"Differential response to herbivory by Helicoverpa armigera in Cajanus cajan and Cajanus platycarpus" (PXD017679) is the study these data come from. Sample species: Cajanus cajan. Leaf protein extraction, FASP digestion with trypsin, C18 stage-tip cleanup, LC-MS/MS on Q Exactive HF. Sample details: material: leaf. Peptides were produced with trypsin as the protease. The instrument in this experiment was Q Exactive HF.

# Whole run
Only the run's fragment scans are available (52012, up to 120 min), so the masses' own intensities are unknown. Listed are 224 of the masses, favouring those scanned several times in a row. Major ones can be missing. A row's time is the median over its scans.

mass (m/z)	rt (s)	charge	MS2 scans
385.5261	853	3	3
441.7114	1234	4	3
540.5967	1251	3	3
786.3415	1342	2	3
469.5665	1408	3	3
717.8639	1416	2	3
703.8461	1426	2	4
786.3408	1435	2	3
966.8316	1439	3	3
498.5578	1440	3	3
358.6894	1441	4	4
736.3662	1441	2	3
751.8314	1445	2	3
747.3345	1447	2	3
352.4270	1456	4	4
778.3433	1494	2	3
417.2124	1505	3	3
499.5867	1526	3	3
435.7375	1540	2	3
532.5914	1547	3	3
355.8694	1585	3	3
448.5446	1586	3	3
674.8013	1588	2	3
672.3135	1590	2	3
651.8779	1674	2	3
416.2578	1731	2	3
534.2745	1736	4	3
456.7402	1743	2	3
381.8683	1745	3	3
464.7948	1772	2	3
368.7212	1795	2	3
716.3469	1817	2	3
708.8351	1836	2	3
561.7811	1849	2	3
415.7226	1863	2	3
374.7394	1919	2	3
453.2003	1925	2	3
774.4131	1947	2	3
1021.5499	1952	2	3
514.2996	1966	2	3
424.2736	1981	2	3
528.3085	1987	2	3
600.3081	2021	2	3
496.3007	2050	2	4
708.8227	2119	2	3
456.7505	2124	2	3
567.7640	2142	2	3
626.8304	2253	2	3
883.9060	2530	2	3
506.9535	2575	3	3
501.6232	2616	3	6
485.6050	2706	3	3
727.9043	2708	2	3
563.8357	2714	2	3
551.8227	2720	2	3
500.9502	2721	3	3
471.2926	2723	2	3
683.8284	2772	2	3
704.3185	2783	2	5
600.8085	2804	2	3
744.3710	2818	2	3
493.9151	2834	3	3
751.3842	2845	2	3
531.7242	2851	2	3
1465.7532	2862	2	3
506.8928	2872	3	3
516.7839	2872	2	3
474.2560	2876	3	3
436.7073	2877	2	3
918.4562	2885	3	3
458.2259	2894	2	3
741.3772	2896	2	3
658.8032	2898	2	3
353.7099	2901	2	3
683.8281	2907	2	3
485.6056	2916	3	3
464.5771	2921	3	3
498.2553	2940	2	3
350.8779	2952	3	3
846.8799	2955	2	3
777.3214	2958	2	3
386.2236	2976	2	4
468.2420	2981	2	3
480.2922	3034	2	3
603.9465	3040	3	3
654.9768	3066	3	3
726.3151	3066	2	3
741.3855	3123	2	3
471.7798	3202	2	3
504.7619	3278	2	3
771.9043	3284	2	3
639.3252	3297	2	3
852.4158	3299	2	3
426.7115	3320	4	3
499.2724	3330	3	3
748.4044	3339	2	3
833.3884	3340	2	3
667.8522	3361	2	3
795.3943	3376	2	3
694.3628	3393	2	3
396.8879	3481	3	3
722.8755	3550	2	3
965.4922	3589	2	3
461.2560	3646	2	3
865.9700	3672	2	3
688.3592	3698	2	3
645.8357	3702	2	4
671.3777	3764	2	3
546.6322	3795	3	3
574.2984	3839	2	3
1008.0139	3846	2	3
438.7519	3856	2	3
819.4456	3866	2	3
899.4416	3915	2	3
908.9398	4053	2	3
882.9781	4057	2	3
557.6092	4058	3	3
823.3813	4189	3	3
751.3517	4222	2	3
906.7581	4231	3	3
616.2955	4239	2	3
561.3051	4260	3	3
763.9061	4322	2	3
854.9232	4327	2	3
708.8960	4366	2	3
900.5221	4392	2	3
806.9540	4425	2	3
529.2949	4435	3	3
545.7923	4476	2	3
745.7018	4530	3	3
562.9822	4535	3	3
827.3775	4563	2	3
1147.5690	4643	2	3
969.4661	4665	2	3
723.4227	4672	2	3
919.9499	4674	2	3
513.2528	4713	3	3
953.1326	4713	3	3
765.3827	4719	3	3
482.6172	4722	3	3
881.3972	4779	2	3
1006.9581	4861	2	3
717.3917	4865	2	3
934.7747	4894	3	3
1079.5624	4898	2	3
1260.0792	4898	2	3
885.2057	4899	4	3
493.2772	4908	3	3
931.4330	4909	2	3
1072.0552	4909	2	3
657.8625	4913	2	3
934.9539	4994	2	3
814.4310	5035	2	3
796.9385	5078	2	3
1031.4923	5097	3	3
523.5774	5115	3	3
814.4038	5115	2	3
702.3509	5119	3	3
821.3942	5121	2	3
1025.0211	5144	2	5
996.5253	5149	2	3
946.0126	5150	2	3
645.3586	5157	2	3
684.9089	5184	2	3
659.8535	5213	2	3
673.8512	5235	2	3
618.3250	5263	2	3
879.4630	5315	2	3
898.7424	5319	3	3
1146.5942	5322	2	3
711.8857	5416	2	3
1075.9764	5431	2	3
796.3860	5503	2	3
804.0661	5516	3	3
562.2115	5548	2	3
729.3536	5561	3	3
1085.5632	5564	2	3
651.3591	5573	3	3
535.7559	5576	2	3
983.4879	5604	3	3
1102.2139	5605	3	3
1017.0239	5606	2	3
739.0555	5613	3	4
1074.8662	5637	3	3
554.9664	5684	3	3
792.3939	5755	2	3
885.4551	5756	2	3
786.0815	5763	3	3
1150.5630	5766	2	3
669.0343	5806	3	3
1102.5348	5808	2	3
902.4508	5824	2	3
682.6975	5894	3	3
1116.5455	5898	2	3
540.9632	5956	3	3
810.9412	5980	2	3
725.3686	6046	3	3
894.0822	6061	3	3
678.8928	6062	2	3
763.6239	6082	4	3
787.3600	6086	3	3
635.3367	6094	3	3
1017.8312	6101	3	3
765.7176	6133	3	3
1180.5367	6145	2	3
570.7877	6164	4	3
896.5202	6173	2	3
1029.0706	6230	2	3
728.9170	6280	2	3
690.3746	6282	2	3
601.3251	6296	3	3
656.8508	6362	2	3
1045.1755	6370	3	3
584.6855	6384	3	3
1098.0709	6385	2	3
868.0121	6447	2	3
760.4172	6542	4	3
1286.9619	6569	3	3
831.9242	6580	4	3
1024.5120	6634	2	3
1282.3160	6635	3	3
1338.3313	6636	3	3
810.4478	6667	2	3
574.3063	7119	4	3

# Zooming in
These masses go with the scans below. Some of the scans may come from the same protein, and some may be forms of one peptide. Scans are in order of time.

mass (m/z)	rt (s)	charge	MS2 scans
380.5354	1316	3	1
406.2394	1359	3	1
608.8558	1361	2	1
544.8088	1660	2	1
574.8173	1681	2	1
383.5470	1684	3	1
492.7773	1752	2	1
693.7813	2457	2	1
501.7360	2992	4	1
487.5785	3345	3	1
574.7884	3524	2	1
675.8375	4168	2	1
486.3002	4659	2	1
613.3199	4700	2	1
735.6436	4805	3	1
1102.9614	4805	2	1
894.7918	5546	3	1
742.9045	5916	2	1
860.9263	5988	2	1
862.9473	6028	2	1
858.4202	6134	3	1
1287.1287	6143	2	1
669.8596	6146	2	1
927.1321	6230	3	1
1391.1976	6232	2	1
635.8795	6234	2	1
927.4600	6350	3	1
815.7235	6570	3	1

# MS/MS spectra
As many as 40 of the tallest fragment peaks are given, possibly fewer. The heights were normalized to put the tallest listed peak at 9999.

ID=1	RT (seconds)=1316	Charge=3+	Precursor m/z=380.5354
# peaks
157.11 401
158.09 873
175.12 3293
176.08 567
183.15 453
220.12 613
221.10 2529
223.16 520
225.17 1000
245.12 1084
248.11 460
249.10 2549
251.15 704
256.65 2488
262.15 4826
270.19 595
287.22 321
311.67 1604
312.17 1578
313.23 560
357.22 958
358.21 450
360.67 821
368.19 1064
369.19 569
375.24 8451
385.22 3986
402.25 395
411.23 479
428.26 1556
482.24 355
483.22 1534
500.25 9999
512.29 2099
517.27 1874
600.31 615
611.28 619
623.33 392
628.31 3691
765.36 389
Peptide call: RLDDQHLSR [99%]
From: Inactive purple acid phosphatase 29 (KK1_038952, A0A151RB47)
Peak annotations:
- y1-H2O, 157.11
- y1-NH3, 158.09
- y1, 175.12
- internal HL-CO, 223.16
- y2-NH3, 245.12
- internal HL, 251.15
- y4++, 256.65
- y2, 262.15
- b2, 270.19
- y5-H2O++, 311.67
- y5-NH3++, 312.17
- a3, 357.22
- y3-NH3, 358.21
- b3-NH3, 368.19
- y6-H2O++, 369.19
- y3, 375.24
- b3, 385.22
- b4-H2O, 482.24
- b4-NH3, 483.22
- b4, 500.25
- y4, 512.29
- a5, 600.31
- b5-NH3, 611.28
- y5-NH3, 623.33
- b5, 628.31
- b6, 765.36

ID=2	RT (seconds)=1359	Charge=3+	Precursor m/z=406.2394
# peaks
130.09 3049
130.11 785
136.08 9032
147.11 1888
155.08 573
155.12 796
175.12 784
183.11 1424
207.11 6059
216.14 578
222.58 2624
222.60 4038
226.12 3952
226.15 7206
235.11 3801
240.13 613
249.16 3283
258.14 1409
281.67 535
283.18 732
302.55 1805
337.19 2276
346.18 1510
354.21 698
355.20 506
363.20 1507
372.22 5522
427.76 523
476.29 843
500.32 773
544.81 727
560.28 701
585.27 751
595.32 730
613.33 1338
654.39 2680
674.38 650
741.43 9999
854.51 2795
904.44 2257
Peptide call: KAYISGPKPQK [99%]
From: Inactive purple acid phosphatase 29 (KK1_038952, A0A151RB47)
Peak annotations:
- y1-NH3, 130.09
- Y immonium, 136.08
- y1, 147.11
- internal GP, 155.08
- b2-NH3, 183.11
- internal AY-CO, 207.11
- internal PQ, 226.12
- internal PK, 226.15
- internal AY, 235.11
- y2-NH3, 258.14
- internal GPK, 283.18
- b3-NH3, 346.18
- y3-H2O, 354.21
- y3-NH3, 355.20
- b3, 363.20
- y3, 372.22
- y8++, 427.76
- b4, 476.29
- y4, 500.32
- y10++, 544.81
- y6, 654.39
- y7, 741.43
- y8, 854.51

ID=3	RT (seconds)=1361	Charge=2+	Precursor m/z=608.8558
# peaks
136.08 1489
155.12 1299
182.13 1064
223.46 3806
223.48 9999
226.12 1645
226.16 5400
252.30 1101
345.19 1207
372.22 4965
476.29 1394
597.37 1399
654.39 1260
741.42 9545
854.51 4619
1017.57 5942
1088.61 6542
The same neutral mass as scan 2, in a different charge state and at about the same time. Recurring here: scan 2's b4, y3, y6, y7 and y8.
Peptide call: KAYISGPKPQK [99%]
From: Inactive purple acid phosphatase 29 (KK1_038952, A0A151RB47)
Peak annotations:
- Y immonium, 136.08
- b2-H2O, 182.13
- internal PQ, 226.12
- internal PK, 226.16
- b3-H2O, 345.19
- y3, 372.22
- b4, 476.29
- y5, 597.37
- y6, 654.39
- y7, 741.42
- y8, 854.51
- y9, 1017.57
- y10, 1088.61

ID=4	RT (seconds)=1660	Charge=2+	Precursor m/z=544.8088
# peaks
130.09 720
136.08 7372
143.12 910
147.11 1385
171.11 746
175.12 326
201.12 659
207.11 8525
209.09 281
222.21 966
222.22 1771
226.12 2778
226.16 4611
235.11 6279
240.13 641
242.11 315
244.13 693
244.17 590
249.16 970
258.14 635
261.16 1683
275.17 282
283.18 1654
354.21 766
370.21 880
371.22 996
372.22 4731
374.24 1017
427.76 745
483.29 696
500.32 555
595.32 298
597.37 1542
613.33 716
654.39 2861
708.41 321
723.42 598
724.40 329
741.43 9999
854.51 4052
Compared with scan 2, the neutral mass is about 128.09 Da lighter. The peaks in common include that scan's y1, y3, y4, y6, y7, y8 and y8++. Shifted by that mass: that scan's b3 to 235.11 (b2 here).
Peptide call: AYISGPKPQK [99%]
From: Inactive purple acid phosphatase 29 (KK1_038952, A0A151RB47)
Peak annotations:
- y1-NH3, 130.09
- Y immonium, 136.08
- y1, 147.11
- internal IS, 201.12
- a2, 207.11
- internal PQ, 226.12
- internal PK, 226.16
- b2, 235.11
- internal SGP, 242.11
- y2-NH3, 258.14
- y2, 275.17
- internal GPK, 283.18
- y3-H2O, 354.21
- internal SGPK, 370.21
- y7++, 371.22
- y3, 372.22
- y8++, 427.76
- y4-NH3, 483.29
- y4, 500.32
- y5, 597.37
- y6, 654.39
- y7-H2O, 723.42
- y7-NH3, 724.40
- y7, 741.43
- y8, 854.51

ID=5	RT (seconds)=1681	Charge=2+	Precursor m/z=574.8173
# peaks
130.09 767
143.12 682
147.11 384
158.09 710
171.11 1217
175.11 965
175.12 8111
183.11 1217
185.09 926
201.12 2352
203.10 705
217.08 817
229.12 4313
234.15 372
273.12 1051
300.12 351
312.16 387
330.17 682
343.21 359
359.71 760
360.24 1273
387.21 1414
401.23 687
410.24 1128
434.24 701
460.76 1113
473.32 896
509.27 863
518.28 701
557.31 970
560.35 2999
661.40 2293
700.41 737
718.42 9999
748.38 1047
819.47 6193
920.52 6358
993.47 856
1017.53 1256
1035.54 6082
Peptide call: IDTTGTSIGKR [99%]
From: glycine--tRNA ligase (KK1_019705, A0A151TDH7)
Peak annotations:
- internal IG-CO, 143.12
- y1-NH3, 158.09
- internal IG, 171.11
- internal TT-CO, 175.11
- y1, 175.12
- internal TT-H2O, 185.09
- a2, 201.12
- internal TT, 203.10
- internal DT, 217.08
- b2, 229.12
- b3-H2O, 312.16
- b3, 330.17
- y3-NH3, 343.21
- y7++, 359.71
- y3, 360.24
- y8-H2O++, 401.23
- y8++, 410.24
- y9++, 460.76
- y4, 473.32
- y10-H2O++, 509.27
- y10++, 518.28
- y5, 560.35
- y6, 661.40
- y7-H2O, 700.41
- y7, 718.42
- y8, 819.47
- y9, 920.52
- y10-H2O, 1017.53
- y10, 1035.54

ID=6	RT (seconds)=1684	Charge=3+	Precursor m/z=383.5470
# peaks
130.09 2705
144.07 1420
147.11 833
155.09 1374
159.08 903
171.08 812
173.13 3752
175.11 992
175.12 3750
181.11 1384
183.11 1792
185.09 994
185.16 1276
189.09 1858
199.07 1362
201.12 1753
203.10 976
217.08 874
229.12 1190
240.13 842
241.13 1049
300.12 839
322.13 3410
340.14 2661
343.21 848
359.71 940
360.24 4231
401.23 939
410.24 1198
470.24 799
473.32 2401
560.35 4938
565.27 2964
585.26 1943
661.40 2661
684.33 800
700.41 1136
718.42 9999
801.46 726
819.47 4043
The same neutral mass as scan 5, at another charge and at about the same time. Shared peaks include scan 5's y3, y4, y5, y6, y7, y7++, y8 and y8++.
Peptide call: IDTTGTSIGKR [99%]
From: glycine--tRNA ligase (KK1_019705, A0A151TDH7)
Peak annotations:
- internal TG, 159.08
- internal TS-H2O, 171.08
- internal TT-CO, 175.11
- y1, 175.12
- internal TT-H2O, 185.09
- internal TS, 189.09
- internal DT-H2O, 199.07
- a2, 201.12
- internal TT, 203.10
- internal DT, 217.08
- b2, 229.12
- y3-NH3, 343.21
- y7++, 359.71
- y3, 360.24
- y8-H2O++, 401.23
- y8++, 410.24
- y4, 473.32
- y5, 560.35
- y6, 661.40
- y7-H2O, 700.41
- y7, 718.42
- y8-H2O, 801.46
- y8, 819.47

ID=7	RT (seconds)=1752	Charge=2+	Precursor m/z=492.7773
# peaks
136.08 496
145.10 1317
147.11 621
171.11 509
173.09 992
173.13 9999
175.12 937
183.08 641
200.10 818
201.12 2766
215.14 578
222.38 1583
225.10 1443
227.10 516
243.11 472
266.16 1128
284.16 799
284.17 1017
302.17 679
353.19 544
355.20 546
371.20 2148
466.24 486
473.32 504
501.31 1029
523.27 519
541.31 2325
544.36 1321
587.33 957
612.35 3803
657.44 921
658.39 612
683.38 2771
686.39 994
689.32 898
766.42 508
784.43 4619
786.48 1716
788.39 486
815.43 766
Peptide call: SLTAAGISHK [99%]
From: glycine--tRNA ligase (KK1_019705, A0A151TDH7)
Peak annotations:
- internal TA-CO, 145.10
- y1, 147.11
- internal GI, 171.11
- internal TA, 173.09
- a2, 173.13
- internal AAG, 200.10
- b2, 201.12
- internal LT, 215.14
- internal SH, 225.10
- y2-H2O, 266.16
- b3-H2O, 284.16
- y2, 284.17
- b3, 302.17
- y3-H2O, 353.19
- b4-H2O, 355.20
- y3, 371.20
- y5, 541.31
- y6, 612.35
- y7, 683.38
- y8-H2O, 766.42
- y8, 784.43

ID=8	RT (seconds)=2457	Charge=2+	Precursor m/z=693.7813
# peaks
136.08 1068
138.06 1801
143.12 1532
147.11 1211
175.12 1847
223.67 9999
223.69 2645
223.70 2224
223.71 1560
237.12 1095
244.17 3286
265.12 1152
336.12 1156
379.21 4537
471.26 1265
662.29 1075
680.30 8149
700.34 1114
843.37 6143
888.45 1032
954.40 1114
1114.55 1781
Peptide call: EGDNQYGEDFGR [90%]
From: glucan endo-1,3-beta-D-glucosidase (KK1_048046, A0A151UGM6)
Peak annotations:
- Y immonium, 136.08
- y1, 175.12
- y3, 379.21
- y6-H2O, 662.29
- y6, 680.30
- y7, 843.37
- y8-NH3, 954.40

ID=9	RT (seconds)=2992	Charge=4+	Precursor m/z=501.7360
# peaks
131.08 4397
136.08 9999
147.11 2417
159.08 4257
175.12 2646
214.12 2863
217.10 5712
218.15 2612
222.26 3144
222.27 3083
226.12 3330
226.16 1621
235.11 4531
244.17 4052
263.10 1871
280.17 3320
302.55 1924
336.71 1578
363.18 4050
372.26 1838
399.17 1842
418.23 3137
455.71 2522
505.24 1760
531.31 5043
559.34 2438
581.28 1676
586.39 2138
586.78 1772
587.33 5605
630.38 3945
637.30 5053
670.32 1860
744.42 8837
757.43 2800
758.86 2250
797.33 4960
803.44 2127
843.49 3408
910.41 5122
Peptide call: FDPQKDTYVLC[Carbamidomethyl]HHGMR [99%]
From: Peptidyl-prolyl cis-trans isomerase (KK1_005863, A0A151U1S6)
Peak annotations:
- Y immonium, 136.08
- y1, 175.12
- a2, 235.11
- b2, 263.10
- y3, 363.18
- y6++, 399.17
- y7++, 455.71
- y8++, 505.24
- y14+++, 581.28
- y9++, 586.78
- y5, 637.30
- y12++, 758.86
- y6, 797.33
- y7, 910.41

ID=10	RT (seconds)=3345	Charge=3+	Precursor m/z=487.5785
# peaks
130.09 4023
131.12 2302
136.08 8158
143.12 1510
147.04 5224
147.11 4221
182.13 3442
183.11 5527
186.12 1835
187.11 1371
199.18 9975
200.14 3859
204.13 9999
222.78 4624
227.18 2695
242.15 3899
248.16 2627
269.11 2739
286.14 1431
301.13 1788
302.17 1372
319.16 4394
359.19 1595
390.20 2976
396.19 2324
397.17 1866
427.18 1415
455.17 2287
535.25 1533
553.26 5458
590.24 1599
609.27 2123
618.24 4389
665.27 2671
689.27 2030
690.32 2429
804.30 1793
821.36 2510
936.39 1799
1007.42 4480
Peptide call: ILQVADMHYAN[Deamidated]GK [99%]
From: Inactive purple acid phosphatase 29 (KK1_038952, A0A151RB47)
Peak annotations:
- y1-NH3, 130.09
- Y immonium, 136.08
- y1, 147.11
- y2-H2O, 186.12
- y2-NH3, 187.11
- a2, 199.18
- y2, 204.13
- b2, 227.18
- internal LQ, 242.15
- internal MH, 269.11
- internal VAD, 286.14
- internal HY, 301.13
- y3, 319.16
- y4, 390.20
- internal ADMH, 455.17
- y5, 553.26
- y11-NH3++, 609.27
- y6, 690.32
- y7, 821.36
- y8, 936.39
- y9, 1007.42

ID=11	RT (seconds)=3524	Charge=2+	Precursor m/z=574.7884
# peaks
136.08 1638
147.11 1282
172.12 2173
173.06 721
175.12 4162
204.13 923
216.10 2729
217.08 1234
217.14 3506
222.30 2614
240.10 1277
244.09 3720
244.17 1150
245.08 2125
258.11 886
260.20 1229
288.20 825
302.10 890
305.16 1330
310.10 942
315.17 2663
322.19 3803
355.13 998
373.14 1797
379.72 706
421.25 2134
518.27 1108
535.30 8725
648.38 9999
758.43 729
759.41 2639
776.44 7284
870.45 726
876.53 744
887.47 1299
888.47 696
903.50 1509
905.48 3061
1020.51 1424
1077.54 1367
Peptide call: AGDEQLNVFR [99%]
From: glycine--tRNA ligase (KK1_019705, A0A151TDH7)
Peak annotations:
- internal GD, 173.06
- y1, 175.12
- a3, 216.10
- internal DE-CO, 217.08
- internal EQ-H2O, 240.10
- b3, 244.09
- internal DE, 245.08
- internal EQ, 258.11
- internal GDE, 302.10
- y2-NH3, 305.16
- y2, 322.19
- b4-H2O, 355.13
- b4, 373.14
- y3, 421.25
- y4-NH3, 518.27
- y4, 535.30
- y5, 648.38
- y6-NH3, 759.41
- y6, 776.44
- y7-H2O, 887.47
- y7-NH3, 888.47
- y7, 905.48
- y8, 1020.51
- y9, 1077.54

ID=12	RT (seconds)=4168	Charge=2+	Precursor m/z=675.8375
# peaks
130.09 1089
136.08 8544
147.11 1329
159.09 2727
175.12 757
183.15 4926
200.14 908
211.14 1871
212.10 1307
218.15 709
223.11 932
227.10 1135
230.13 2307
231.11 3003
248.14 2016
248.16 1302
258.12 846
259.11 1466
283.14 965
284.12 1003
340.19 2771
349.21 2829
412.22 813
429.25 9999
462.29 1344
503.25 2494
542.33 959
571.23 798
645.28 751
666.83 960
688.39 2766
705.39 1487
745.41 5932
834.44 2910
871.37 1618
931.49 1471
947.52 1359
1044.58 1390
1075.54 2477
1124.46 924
Peptide call: QFGSWGPEITTK [99%]
From: Peptidyl-prolyl cis-trans isomerase (KK1_005863, A0A151U1S6)
Peak annotations:
- y1-NH3, 130.09
- y1, 147.11
- W immonium, 159.09
- a2, 248.14
- y2, 248.16
- b2-H2O, 258.12
- b2-NH3, 259.11
- internal GPE, 284.12
- internal PEI, 340.19
- y3, 349.21
- y4, 462.29
- b6-H2O, 645.28
- p-H2O++, 666.83
- y6, 688.39
- y7, 745.41
- b8-H2O, 871.37
- y8, 931.49
- y10, 1075.54

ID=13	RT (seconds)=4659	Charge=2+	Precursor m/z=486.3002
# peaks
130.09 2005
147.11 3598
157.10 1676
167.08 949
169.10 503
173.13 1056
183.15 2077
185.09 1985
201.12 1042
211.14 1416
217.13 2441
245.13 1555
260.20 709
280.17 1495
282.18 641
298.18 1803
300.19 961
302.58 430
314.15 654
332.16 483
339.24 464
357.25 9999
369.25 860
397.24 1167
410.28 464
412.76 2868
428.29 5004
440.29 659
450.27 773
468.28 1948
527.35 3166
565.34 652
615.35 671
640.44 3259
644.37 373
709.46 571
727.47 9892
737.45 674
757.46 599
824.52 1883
Peptide call: FPSLVAPIK [99%]
From: glycine--tRNA ligase (KK1_019705, A0A151TDH7)
Peak annotations:
- y1-NH3, 130.09
- y1, 147.11
- internal PS-CO, 157.10
- internal PS-H2O, 167.08
- internal AP, 169.10
- internal SL-CO, 173.13
- internal PI-CO, 183.15
- internal PS, 185.09
- internal SL, 201.12
- internal PI, 211.14
- a2, 217.13
- b2, 245.13
- y2, 260.20
- internal PSL-H2O, 280.17
- internal API, 282.18
- internal PSL, 298.18
- internal SLV, 300.19
- b3-H2O, 314.15
- b3, 332.16
- y3-H2O, 339.24
- y3, 357.25
- internal PSLV, 397.24
- y4-H2O, 410.28
- y8++, 412.76
- y4, 428.29
- internal PSLVA, 468.28
- y5, 527.35
- internal PSLVAP, 565.34
- b6, 615.35
- y6, 640.44
- y7-H2O, 709.46
- y7, 727.47
- y8, 824.52

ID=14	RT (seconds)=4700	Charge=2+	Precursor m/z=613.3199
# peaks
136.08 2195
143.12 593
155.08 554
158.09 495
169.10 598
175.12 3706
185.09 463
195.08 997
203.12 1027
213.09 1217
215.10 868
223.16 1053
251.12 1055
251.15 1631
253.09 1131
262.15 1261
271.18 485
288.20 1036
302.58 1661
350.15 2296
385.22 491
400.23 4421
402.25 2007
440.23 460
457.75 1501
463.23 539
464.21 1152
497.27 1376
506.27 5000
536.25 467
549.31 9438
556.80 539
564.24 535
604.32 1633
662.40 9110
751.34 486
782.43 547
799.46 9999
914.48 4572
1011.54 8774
Peptide call: [Acetyl]-ATPDHLFNLR [99%]
From: Coatomer subunit epsilon (KK1_017090, A0A151T669)
Peak annotations:
- y1-NH3, 158.09
- y1, 175.12
- internal PD-CO, 185.09
- internal PD, 213.09
- b2, 215.10
- internal HL-CO, 223.16
- internal HL, 251.15
- internal DH, 253.09
- y2-NH3, 271.18
- y2, 288.20
- internal PDH, 350.15
- y3-NH3, 385.22
- y6++, 400.23
- y3, 402.25
- y7++, 457.75
- internal PDHL, 463.23
- y8-H2O++, 497.27
- y8++, 506.27
- a5, 536.25
- y4, 549.31
- y9++, 556.80
- b5, 564.24
- p-H2O++, 604.32
- y5, 662.40
- y6-NH3, 782.43
- y6, 799.46
- y7, 914.48
- y8, 1011.54

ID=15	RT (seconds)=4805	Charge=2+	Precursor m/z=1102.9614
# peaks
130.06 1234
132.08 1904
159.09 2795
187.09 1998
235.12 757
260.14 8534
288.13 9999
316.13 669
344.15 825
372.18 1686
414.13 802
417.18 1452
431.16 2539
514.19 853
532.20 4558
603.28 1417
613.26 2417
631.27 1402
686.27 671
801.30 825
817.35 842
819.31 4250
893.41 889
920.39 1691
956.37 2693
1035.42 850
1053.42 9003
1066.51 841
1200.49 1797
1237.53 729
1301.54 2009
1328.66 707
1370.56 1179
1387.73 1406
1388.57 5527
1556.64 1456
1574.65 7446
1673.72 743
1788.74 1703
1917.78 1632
Peptide call: TWEDVWSTFPHHSSTSADD [99%]
From: glycine--tRNA ligase (KK1_019705, A0A151TDH7)
Peak annotations:
- W immonium, 159.09
- internal PH, 235.12
- a2, 260.14
- b2, 288.13
- internal WE, 316.13
- internal EDV, 344.15
- internal PHH, 372.18
- b3, 417.18
- internal WED, 431.16
- b4-H2O, 514.19
- b4, 532.20
- a5, 603.28
- b5-H2O, 613.26
- b5, 631.27
- y8-H2O, 801.30
- b6, 817.35
- y8, 819.31
- y9, 956.37
- y10-H2O, 1035.42
- y10, 1053.42
- y11, 1200.49
- y12, 1301.54
- y13-H2O, 1370.56
- y13, 1388.57
- y14-H2O, 1556.64
- y14, 1574.65
- y15, 1673.72
- y16, 1788.74
- y17, 1917.78

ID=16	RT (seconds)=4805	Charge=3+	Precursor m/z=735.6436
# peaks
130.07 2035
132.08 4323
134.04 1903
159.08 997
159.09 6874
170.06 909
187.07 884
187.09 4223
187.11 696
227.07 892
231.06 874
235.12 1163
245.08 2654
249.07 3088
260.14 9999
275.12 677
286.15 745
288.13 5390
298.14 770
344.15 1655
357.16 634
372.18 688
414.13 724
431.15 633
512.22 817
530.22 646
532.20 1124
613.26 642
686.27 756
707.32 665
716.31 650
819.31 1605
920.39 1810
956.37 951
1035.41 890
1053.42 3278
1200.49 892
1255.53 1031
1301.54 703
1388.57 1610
Same neutral mass as scan 15, in a different charge state and at about the same time. The peaks in common include scan 15's b2, b4, y8, y9, y10, y11, y12 and y13.
Peptide call: TWEDVWSTFPHHSSTSADD [99%]
From: glycine--tRNA ligase (KK1_019705, A0A151TDH7)
Peak annotations:
- y1, 134.04
- internal SA, 159.08
- W immonium, 159.09
- internal AD, 187.07
- internal ED-H2O, 227.07
- y2-H2O, 231.06
- internal PH, 235.12
- internal ED, 245.08
- y2, 249.07
- a2, 260.14
- internal HH, 275.12
- internal VW, 286.15
- b2, 288.13
- internal EDV, 344.15
- internal PHH, 372.18
- internal WED, 431.15
- internal WEDV, 530.22
- b4, 532.20
- b5-H2O, 613.26
- y8, 819.31
- y9, 956.37
- y10-H2O, 1035.41
- y10, 1053.42
- y11, 1200.49
- y12, 1301.54
- y13, 1388.57

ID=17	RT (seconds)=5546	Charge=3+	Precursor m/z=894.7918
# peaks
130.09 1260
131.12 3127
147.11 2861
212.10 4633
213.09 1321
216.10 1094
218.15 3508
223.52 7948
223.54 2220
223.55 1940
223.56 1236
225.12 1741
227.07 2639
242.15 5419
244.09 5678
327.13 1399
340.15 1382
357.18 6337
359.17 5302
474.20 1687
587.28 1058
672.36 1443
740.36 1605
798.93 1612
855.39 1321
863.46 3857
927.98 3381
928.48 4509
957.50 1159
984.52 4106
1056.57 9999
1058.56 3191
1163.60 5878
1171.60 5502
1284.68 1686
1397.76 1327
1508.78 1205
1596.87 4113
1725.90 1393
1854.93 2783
Peptide call: IQDPNFLEEAQLIDVREPEEVAK [99%]
From: Peptidyl-prolyl cis-trans isomerase (KK1_005863, A0A151U1S6)
Peak annotations:
- y1-NH3, 130.09
- y1, 147.11
- internal PN, 212.10
- internal DP, 213.09
- internal QD-CO, 216.10
- y2, 218.15
- b2-NH3, 225.12
- b2, 242.15
- internal QD, 244.09
- internal DPN, 327.13
- b3-NH3, 340.15
- b3, 357.18
- internal PNF, 359.17
- internal DPNF, 474.20
- y6, 672.36
- y14++, 798.93
- y15++, 863.46
- y16++, 927.98
- y16++ 13C, 928.48
- y8, 957.50
- y17++, 984.52
- y9, 1056.57
- y20++, 1163.60
- y10, 1171.60
- y11, 1284.68
- y12, 1397.76
- y14, 1596.87
- y16, 1854.93

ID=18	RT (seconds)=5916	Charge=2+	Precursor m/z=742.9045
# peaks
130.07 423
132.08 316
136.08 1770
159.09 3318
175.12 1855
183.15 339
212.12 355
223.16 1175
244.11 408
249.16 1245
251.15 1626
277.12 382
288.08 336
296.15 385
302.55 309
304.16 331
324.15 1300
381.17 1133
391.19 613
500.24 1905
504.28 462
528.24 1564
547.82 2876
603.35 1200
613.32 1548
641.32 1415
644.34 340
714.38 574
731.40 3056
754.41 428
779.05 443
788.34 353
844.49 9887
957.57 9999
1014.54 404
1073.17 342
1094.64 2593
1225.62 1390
Peptide call: FGWHLLQVLSER [99%]
From: Peptidyl-prolyl cis-trans isomerase (KK1_005863, A0A151U1S6)
Peak annotations:
- W immonium, 159.09
- y1, 175.12
- internal HL-CO, 223.16
- internal GW, 244.11
- internal HL, 251.15
- internal WH-CO, 296.15
- y2, 304.16
- internal WH, 324.15
- internal GWH, 381.17
- y3, 391.19
- a4, 500.24
- y4, 504.28
- b4, 528.24
- y5, 603.35
- a5, 613.32
- b5, 641.32
- y6-NH3, 714.38
- y6, 731.40
- b6, 754.41
- y7, 844.49
- y8, 957.57

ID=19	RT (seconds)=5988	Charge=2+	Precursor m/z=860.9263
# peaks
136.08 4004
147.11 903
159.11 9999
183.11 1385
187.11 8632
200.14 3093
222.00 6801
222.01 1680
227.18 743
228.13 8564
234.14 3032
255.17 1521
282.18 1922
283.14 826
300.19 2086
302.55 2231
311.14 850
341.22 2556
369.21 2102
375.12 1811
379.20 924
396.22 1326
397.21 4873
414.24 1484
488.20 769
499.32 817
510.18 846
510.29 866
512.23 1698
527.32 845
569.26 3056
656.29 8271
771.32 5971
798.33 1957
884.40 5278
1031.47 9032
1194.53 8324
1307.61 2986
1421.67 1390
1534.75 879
Peptide call: SVLNLYFLDSGDYSK [99%]
From: Inactive purple acid phosphatase 29 (KK1_038952, A0A151RB47)
Peak annotations:
- Y immonium, 136.08
- y1, 147.11
- a2, 159.11
- b2, 187.11
- internal LN-CO, 200.14
- internal LN, 228.13
- y2, 234.14
- b3-H2O, 282.18
- internal YF-CO, 283.14
- b3, 300.19
- internal YF, 311.14
- internal LNL, 341.22
- internal DSGD, 375.12
- y3-H2O, 379.20
- b4-H2O, 396.22
- y3, 397.21
- b4, 414.24
- a5, 499.32
- b5-NH3, 510.29
- y4, 512.23
- b5, 527.32
- y5, 569.26
- y6, 656.29
- y7, 771.32
- y8, 884.40
- y9, 1031.47
- y10, 1194.53
- y11, 1307.61
- y12, 1421.67
- y13, 1534.75

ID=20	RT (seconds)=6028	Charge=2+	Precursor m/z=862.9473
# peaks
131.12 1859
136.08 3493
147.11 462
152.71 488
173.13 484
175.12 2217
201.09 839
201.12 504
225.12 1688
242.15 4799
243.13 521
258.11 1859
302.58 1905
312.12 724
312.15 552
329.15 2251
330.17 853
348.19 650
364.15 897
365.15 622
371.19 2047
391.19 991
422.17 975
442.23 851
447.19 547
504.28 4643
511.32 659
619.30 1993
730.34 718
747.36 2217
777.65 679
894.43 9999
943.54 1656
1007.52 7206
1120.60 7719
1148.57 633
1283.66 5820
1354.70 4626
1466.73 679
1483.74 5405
Peptide call: IQEAYLIFQDLSER [99%]
From: Coatomer subunit epsilon (KK1_017090, A0A151T669)
Peak annotations:
- Y immonium, 136.08
- internal LS-CO, 173.13
- y1, 175.12
- internal EA, 201.09
- internal LS, 201.12
- b2-NH3, 225.12
- b2, 242.15
- internal QE, 258.11
- internal LSE-H2O, 312.15
- internal QEA, 329.15
- internal LSE, 330.17
- internal AYL, 348.19
- internal EAY, 364.15
- b3, 371.19
- y3, 391.19
- b4, 442.23
- y4, 504.28
- y5, 619.30
- y6-NH3, 730.34
- y6, 747.36
- y7, 894.43
- y8, 1007.52
- y9, 1120.60
- y10, 1283.66
- y11, 1354.70
- y12, 1483.74

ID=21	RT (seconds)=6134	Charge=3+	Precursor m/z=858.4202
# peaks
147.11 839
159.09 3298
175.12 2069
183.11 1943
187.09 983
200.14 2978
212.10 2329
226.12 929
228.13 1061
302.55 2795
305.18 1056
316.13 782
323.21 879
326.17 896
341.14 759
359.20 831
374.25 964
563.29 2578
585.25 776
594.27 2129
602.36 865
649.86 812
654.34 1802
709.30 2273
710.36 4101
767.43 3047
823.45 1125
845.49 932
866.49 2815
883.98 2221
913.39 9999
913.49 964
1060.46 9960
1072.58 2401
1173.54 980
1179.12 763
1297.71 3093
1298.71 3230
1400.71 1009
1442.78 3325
Peptide call: AEKPDLIVFTGDNIFGFDSSDSAK [90%]
From: Inactive purple acid phosphatase 29 (KK1_038952, A0A151RB47)
Peak annotations:
- y1, 147.11
- y2-H2O, 200.14
- internal NI, 228.13
- y3, 305.18
- internal PDL, 326.17
- y6, 594.27
- b6, 654.34
- y7, 709.30
- b7, 767.43
- b8, 866.49
- y9, 913.39
- y10, 1060.46
- y11, 1173.54
- b13, 1400.71

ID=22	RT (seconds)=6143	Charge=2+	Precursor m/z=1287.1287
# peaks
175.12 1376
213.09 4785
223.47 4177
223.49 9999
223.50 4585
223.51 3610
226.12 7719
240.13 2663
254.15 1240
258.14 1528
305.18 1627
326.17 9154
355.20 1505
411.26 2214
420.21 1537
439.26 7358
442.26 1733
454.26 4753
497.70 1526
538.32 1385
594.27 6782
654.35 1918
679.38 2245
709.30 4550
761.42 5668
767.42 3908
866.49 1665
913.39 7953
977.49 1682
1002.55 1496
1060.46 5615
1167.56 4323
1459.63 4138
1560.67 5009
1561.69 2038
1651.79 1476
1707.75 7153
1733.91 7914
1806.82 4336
Same neutral mass as scan 21, in a different charge state and at about the same time. Recurring here: scan 21's b6, b7, b8, y3, y6, y7, y9 and y10.
Peptide call: AEKPDLIVFTGDNIFGFDSSDSAK [90%]
From: Inactive purple acid phosphatase 29 (KK1_038952, A0A151RB47)
Peak annotations:
- y3, 305.18
- internal PDL, 326.17
- internal EKP, 355.20
- y4, 420.21
- internal PDLI, 439.26
- internal KPDL, 454.26
- internal PDLIV, 538.32
- y6, 594.27
- b6, 654.35
- y7, 709.30
- b7, 767.42
- b8, 866.49
- y9, 913.39
- y10, 1060.46
- y14, 1459.63
- y15, 1560.67
- y16, 1707.75
- y17, 1806.82

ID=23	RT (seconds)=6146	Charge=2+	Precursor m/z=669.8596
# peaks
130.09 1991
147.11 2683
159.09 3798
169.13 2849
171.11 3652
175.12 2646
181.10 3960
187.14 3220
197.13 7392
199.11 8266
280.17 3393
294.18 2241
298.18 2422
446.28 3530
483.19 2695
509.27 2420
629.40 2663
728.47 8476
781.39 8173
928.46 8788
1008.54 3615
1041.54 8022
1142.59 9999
Peptide call: VPTIFGYDWIK [99%]
From: Inactive purple acid phosphatase 29 (KK1_038952, A0A151RB47)
Peak annotations:
- y1-NH3, 130.09
- y1, 147.11
- W immonium, 159.09
- a2, 169.13
- internal PT-CO, 171.11
- internal PT-H2O, 181.10
- b2, 197.13
- internal PT, 199.11
- b3-H2O, 280.17
- b3, 298.18
- y3, 446.28
- internal FGYD, 483.19
- y6, 781.39
- y7, 928.46
- y8, 1041.54
- y9, 1142.59

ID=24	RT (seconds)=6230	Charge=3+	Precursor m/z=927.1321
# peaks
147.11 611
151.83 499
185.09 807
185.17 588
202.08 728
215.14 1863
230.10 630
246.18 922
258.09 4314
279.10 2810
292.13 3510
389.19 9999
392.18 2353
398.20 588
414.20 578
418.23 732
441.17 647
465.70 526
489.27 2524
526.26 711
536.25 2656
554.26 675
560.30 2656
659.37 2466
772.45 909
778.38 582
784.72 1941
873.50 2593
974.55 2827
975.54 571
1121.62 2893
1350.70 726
Peptide call: LEPDGNGISSPSVNSGFFTTLVAAGDVK [90%]
From: Inactive purple acid phosphatase 29 (KK1_038952, A0A151RB47)
Peak annotations:
- y1, 147.11
- a2, 215.14
- y2, 246.18
- internal PSVN, 398.20
- y4, 418.23
- internal PDGNG, 441.17
- y5, 489.27
- internal PDGNGI, 554.26
- y6, 560.30
- y7, 659.37
- y8, 772.45
- b8-H2O, 778.38
- y9, 873.50
- y10, 974.55
- y11, 1121.62

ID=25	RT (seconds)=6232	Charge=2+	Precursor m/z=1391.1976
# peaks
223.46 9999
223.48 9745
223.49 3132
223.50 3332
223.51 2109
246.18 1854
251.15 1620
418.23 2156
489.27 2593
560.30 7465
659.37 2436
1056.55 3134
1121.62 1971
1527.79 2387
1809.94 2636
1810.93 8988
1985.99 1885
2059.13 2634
Peptide call: LEPDGNGISSPSVNSGFFTTLVAAGDVK via the M+2 peak [90%]
From: Inactive purple acid phosphatase 29 (KK1_038952, A0A151RB47)
Peak annotations:
- y2, 246.18
- y4, 418.23
- y5, 489.27
- y6, 560.30
- y7, 659.37
- y11, 1121.62
- y18, 1809.94
- y18 13C, 1810.93

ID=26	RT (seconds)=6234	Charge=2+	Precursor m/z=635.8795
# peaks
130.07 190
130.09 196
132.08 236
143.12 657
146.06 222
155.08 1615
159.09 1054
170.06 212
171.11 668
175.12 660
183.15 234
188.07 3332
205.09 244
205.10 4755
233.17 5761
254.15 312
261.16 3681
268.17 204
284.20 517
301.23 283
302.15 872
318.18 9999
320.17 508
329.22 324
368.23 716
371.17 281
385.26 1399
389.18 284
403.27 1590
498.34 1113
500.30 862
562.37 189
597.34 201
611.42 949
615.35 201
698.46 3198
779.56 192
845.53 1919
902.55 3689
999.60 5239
Peptide call: ASLPGFTVLPLR [99%]
From: Peptidyl-prolyl cis-trans isomerase (KK1_005863, A0A151U1S6)
Peak annotations:
- y1, 175.12
- b3-H2O, 254.15
- internal LPG, 268.17
- internal PGF, 302.15
- y3-NH3, 368.23
- y3, 385.26
- y4, 498.34
- y9++, 500.30
- internal PGFTVL, 615.35
- y6, 698.46
- y7, 845.53
- y8, 902.55
- y9, 999.60

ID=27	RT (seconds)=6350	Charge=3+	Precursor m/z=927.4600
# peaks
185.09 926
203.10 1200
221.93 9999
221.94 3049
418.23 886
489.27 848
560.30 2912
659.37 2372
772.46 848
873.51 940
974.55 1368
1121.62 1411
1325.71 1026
Relative to scan 24, the neutral mass is about 0.98 Da heavier. Shared peaks include scan 24's y4, y5, y6, y7, y8, y9, y10 and y11.
Peptide call: LEPDGN[Deamidated]GISSPSVNSGFFTTLVAAGDVK [75%]; else LEPDGNGISSPSVN[Deamidated]SGFFTTLVAAGDVK [10%]
From: Inactive purple acid phosphatase 29 (KK1_038952, A0A151RB47)
Peak annotations for the leading candidate:
- internal SP, 185.09
- internal TT, 203.10
- y4, 418.23
- y5, 489.27
- y6, 560.30
- y7, 659.37
- y8, 772.46
- y9, 873.51
- y10, 974.55
- y11, 1121.62
- y13, 1325.71

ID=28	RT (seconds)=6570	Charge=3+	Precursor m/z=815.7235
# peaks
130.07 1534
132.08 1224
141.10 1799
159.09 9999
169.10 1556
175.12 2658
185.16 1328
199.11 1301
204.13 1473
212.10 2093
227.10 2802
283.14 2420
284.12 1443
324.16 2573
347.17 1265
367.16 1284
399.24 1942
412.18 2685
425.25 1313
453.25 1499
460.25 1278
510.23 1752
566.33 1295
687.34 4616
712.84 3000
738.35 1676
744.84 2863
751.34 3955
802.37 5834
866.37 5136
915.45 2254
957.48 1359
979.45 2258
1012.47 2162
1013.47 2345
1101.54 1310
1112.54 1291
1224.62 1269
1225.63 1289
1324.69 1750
Peptide call: unidentified

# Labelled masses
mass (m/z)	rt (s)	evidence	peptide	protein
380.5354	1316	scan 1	RLDDQHLSR	Inactive purple acid phosphatase 29 (A0A151RB47)
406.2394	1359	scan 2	KAYISGPKPQK	Inactive purple acid phosphatase 29 (A0A151RB47)
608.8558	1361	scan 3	KAYISGPKPQK	Inactive purple acid phosphatase 29 (A0A151RB47)
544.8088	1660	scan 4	AYISGPKPQK	Inactive purple acid phosphatase 29 (A0A151RB47)
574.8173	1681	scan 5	IDTTGTSIGKR	glycine--tRNA ligase (A0A151TDH7)
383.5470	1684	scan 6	IDTTGTSIGKR	glycine--tRNA ligase (A0A151TDH7)
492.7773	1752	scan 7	SLTAAGISHK	glycine--tRNA ligase (A0A151TDH7)
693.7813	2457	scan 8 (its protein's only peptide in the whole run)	EGDNQYGEDFGR	glucan endo-1,3-beta-D-glucosidase (A0A151UGM6) (rests on one peptide)
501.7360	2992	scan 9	FDPQKDTYVLC[Carbamidomethyl]HHGMR	Peptidyl-prolyl cis-trans isomerase (A0A151U1S6)
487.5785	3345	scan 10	ILQVADMHYAN[Deamidated]GK	Inactive purple acid phosphatase 29 (A0A151RB47)
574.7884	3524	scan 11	AGDEQLNVFR	glycine--tRNA ligase (A0A151TDH7)
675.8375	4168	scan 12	QFGSWGPEITTK	Peptidyl-prolyl cis-trans isomerase (A0A151U1S6)
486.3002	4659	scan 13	FPSLVAPIK	glycine--tRNA ligase (A0A151TDH7)
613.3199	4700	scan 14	[Acetyl]-ATPDHLFNLR	Coatomer subunit epsilon (A0A151T669)
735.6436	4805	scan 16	TWEDVWSTFPHHSSTSADD	glycine--tRNA ligase (A0A151TDH7)
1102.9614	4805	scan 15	TWEDVWSTFPHHSSTSADD	glycine--tRNA ligase (A0A151TDH7)
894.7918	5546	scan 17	IQDPNFLEEAQLIDVREPEEVAK	Peptidyl-prolyl cis-trans isomerase (A0A151U1S6)
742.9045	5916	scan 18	FGWHLLQVLSER	Peptidyl-prolyl cis-trans isomerase (A0A151U1S6)
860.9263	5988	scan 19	SVLNLYFLDSGDYSK	Inactive purple acid phosphatase 29 (A0A151RB47)
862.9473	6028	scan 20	IQEAYLIFQDLSER	Coatomer subunit epsilon (A0A151T669)
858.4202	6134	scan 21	AEKPDLIVFTGDNIFGFDSSDSAK	Inactive purple acid phosphatase 29 (A0A151RB47)
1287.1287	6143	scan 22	AEKPDLIVFTGDNIFGFDSSDSAK	Inactive purple acid phosphatase 29 (A0A151RB47)
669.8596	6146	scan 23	VPTIFGYDWIK	Inactive purple acid phosphatase 29 (A0A151RB47)
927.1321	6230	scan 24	LEPDGNGISSPSVNSGFFTTLVAAGDVK	Inactive purple acid phosphatase 29 (A0A151RB47)
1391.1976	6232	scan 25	LEPDGNGISSPSVNSGFFTTLVAAGDVK via the M+2 peak	Inactive purple acid phosphatase 29 (A0A151RB47)
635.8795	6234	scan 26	ASLPGFTVLPLR	Peptidyl-prolyl cis-trans isomerase (A0A151U1S6)
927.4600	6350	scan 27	LEPDGN[Deamidated]GISSPSVNSGFFTTLVAAGDVK (uncertain)	Inactive purple acid phosphatase 29 (A0A151RB47)
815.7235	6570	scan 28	no label	-

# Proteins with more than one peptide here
- Scans 1, 2, 3, 4, 10, 19, 21, 22, 23, 24, 25 and 27: 8 peptides of Inactive purple acid phosphatase 29 (KK1_038952, A0A151RB47). These scans cover residues 64-76, 106-129, 207-232, 248-258, 287-314 and 381-389 of its 424 residues.
- Scans 5, 6, 7, 11, 13, 15 and 16: 5 peptides of glycine--tRNA ligase (KK1_019705, A0A151TDH7). These scans cover residues 588-606, 628-648 and 700-718 of its 718 residues.
- Scans 9, 12, 17, 18 and 26: 5 peptides of Peptidyl-prolyl cis-trans isomerase (KK1_005863, A0A151U1S6). These scans cover residues 161-172 and 189-251 of its 288 residues.
- Scans 14 and 20: 2 peptides of Coatomer subunit epsilon (KK1_017090, A0A151T669). These scans cover residues 2-11 and 186-199 of its 299 residues.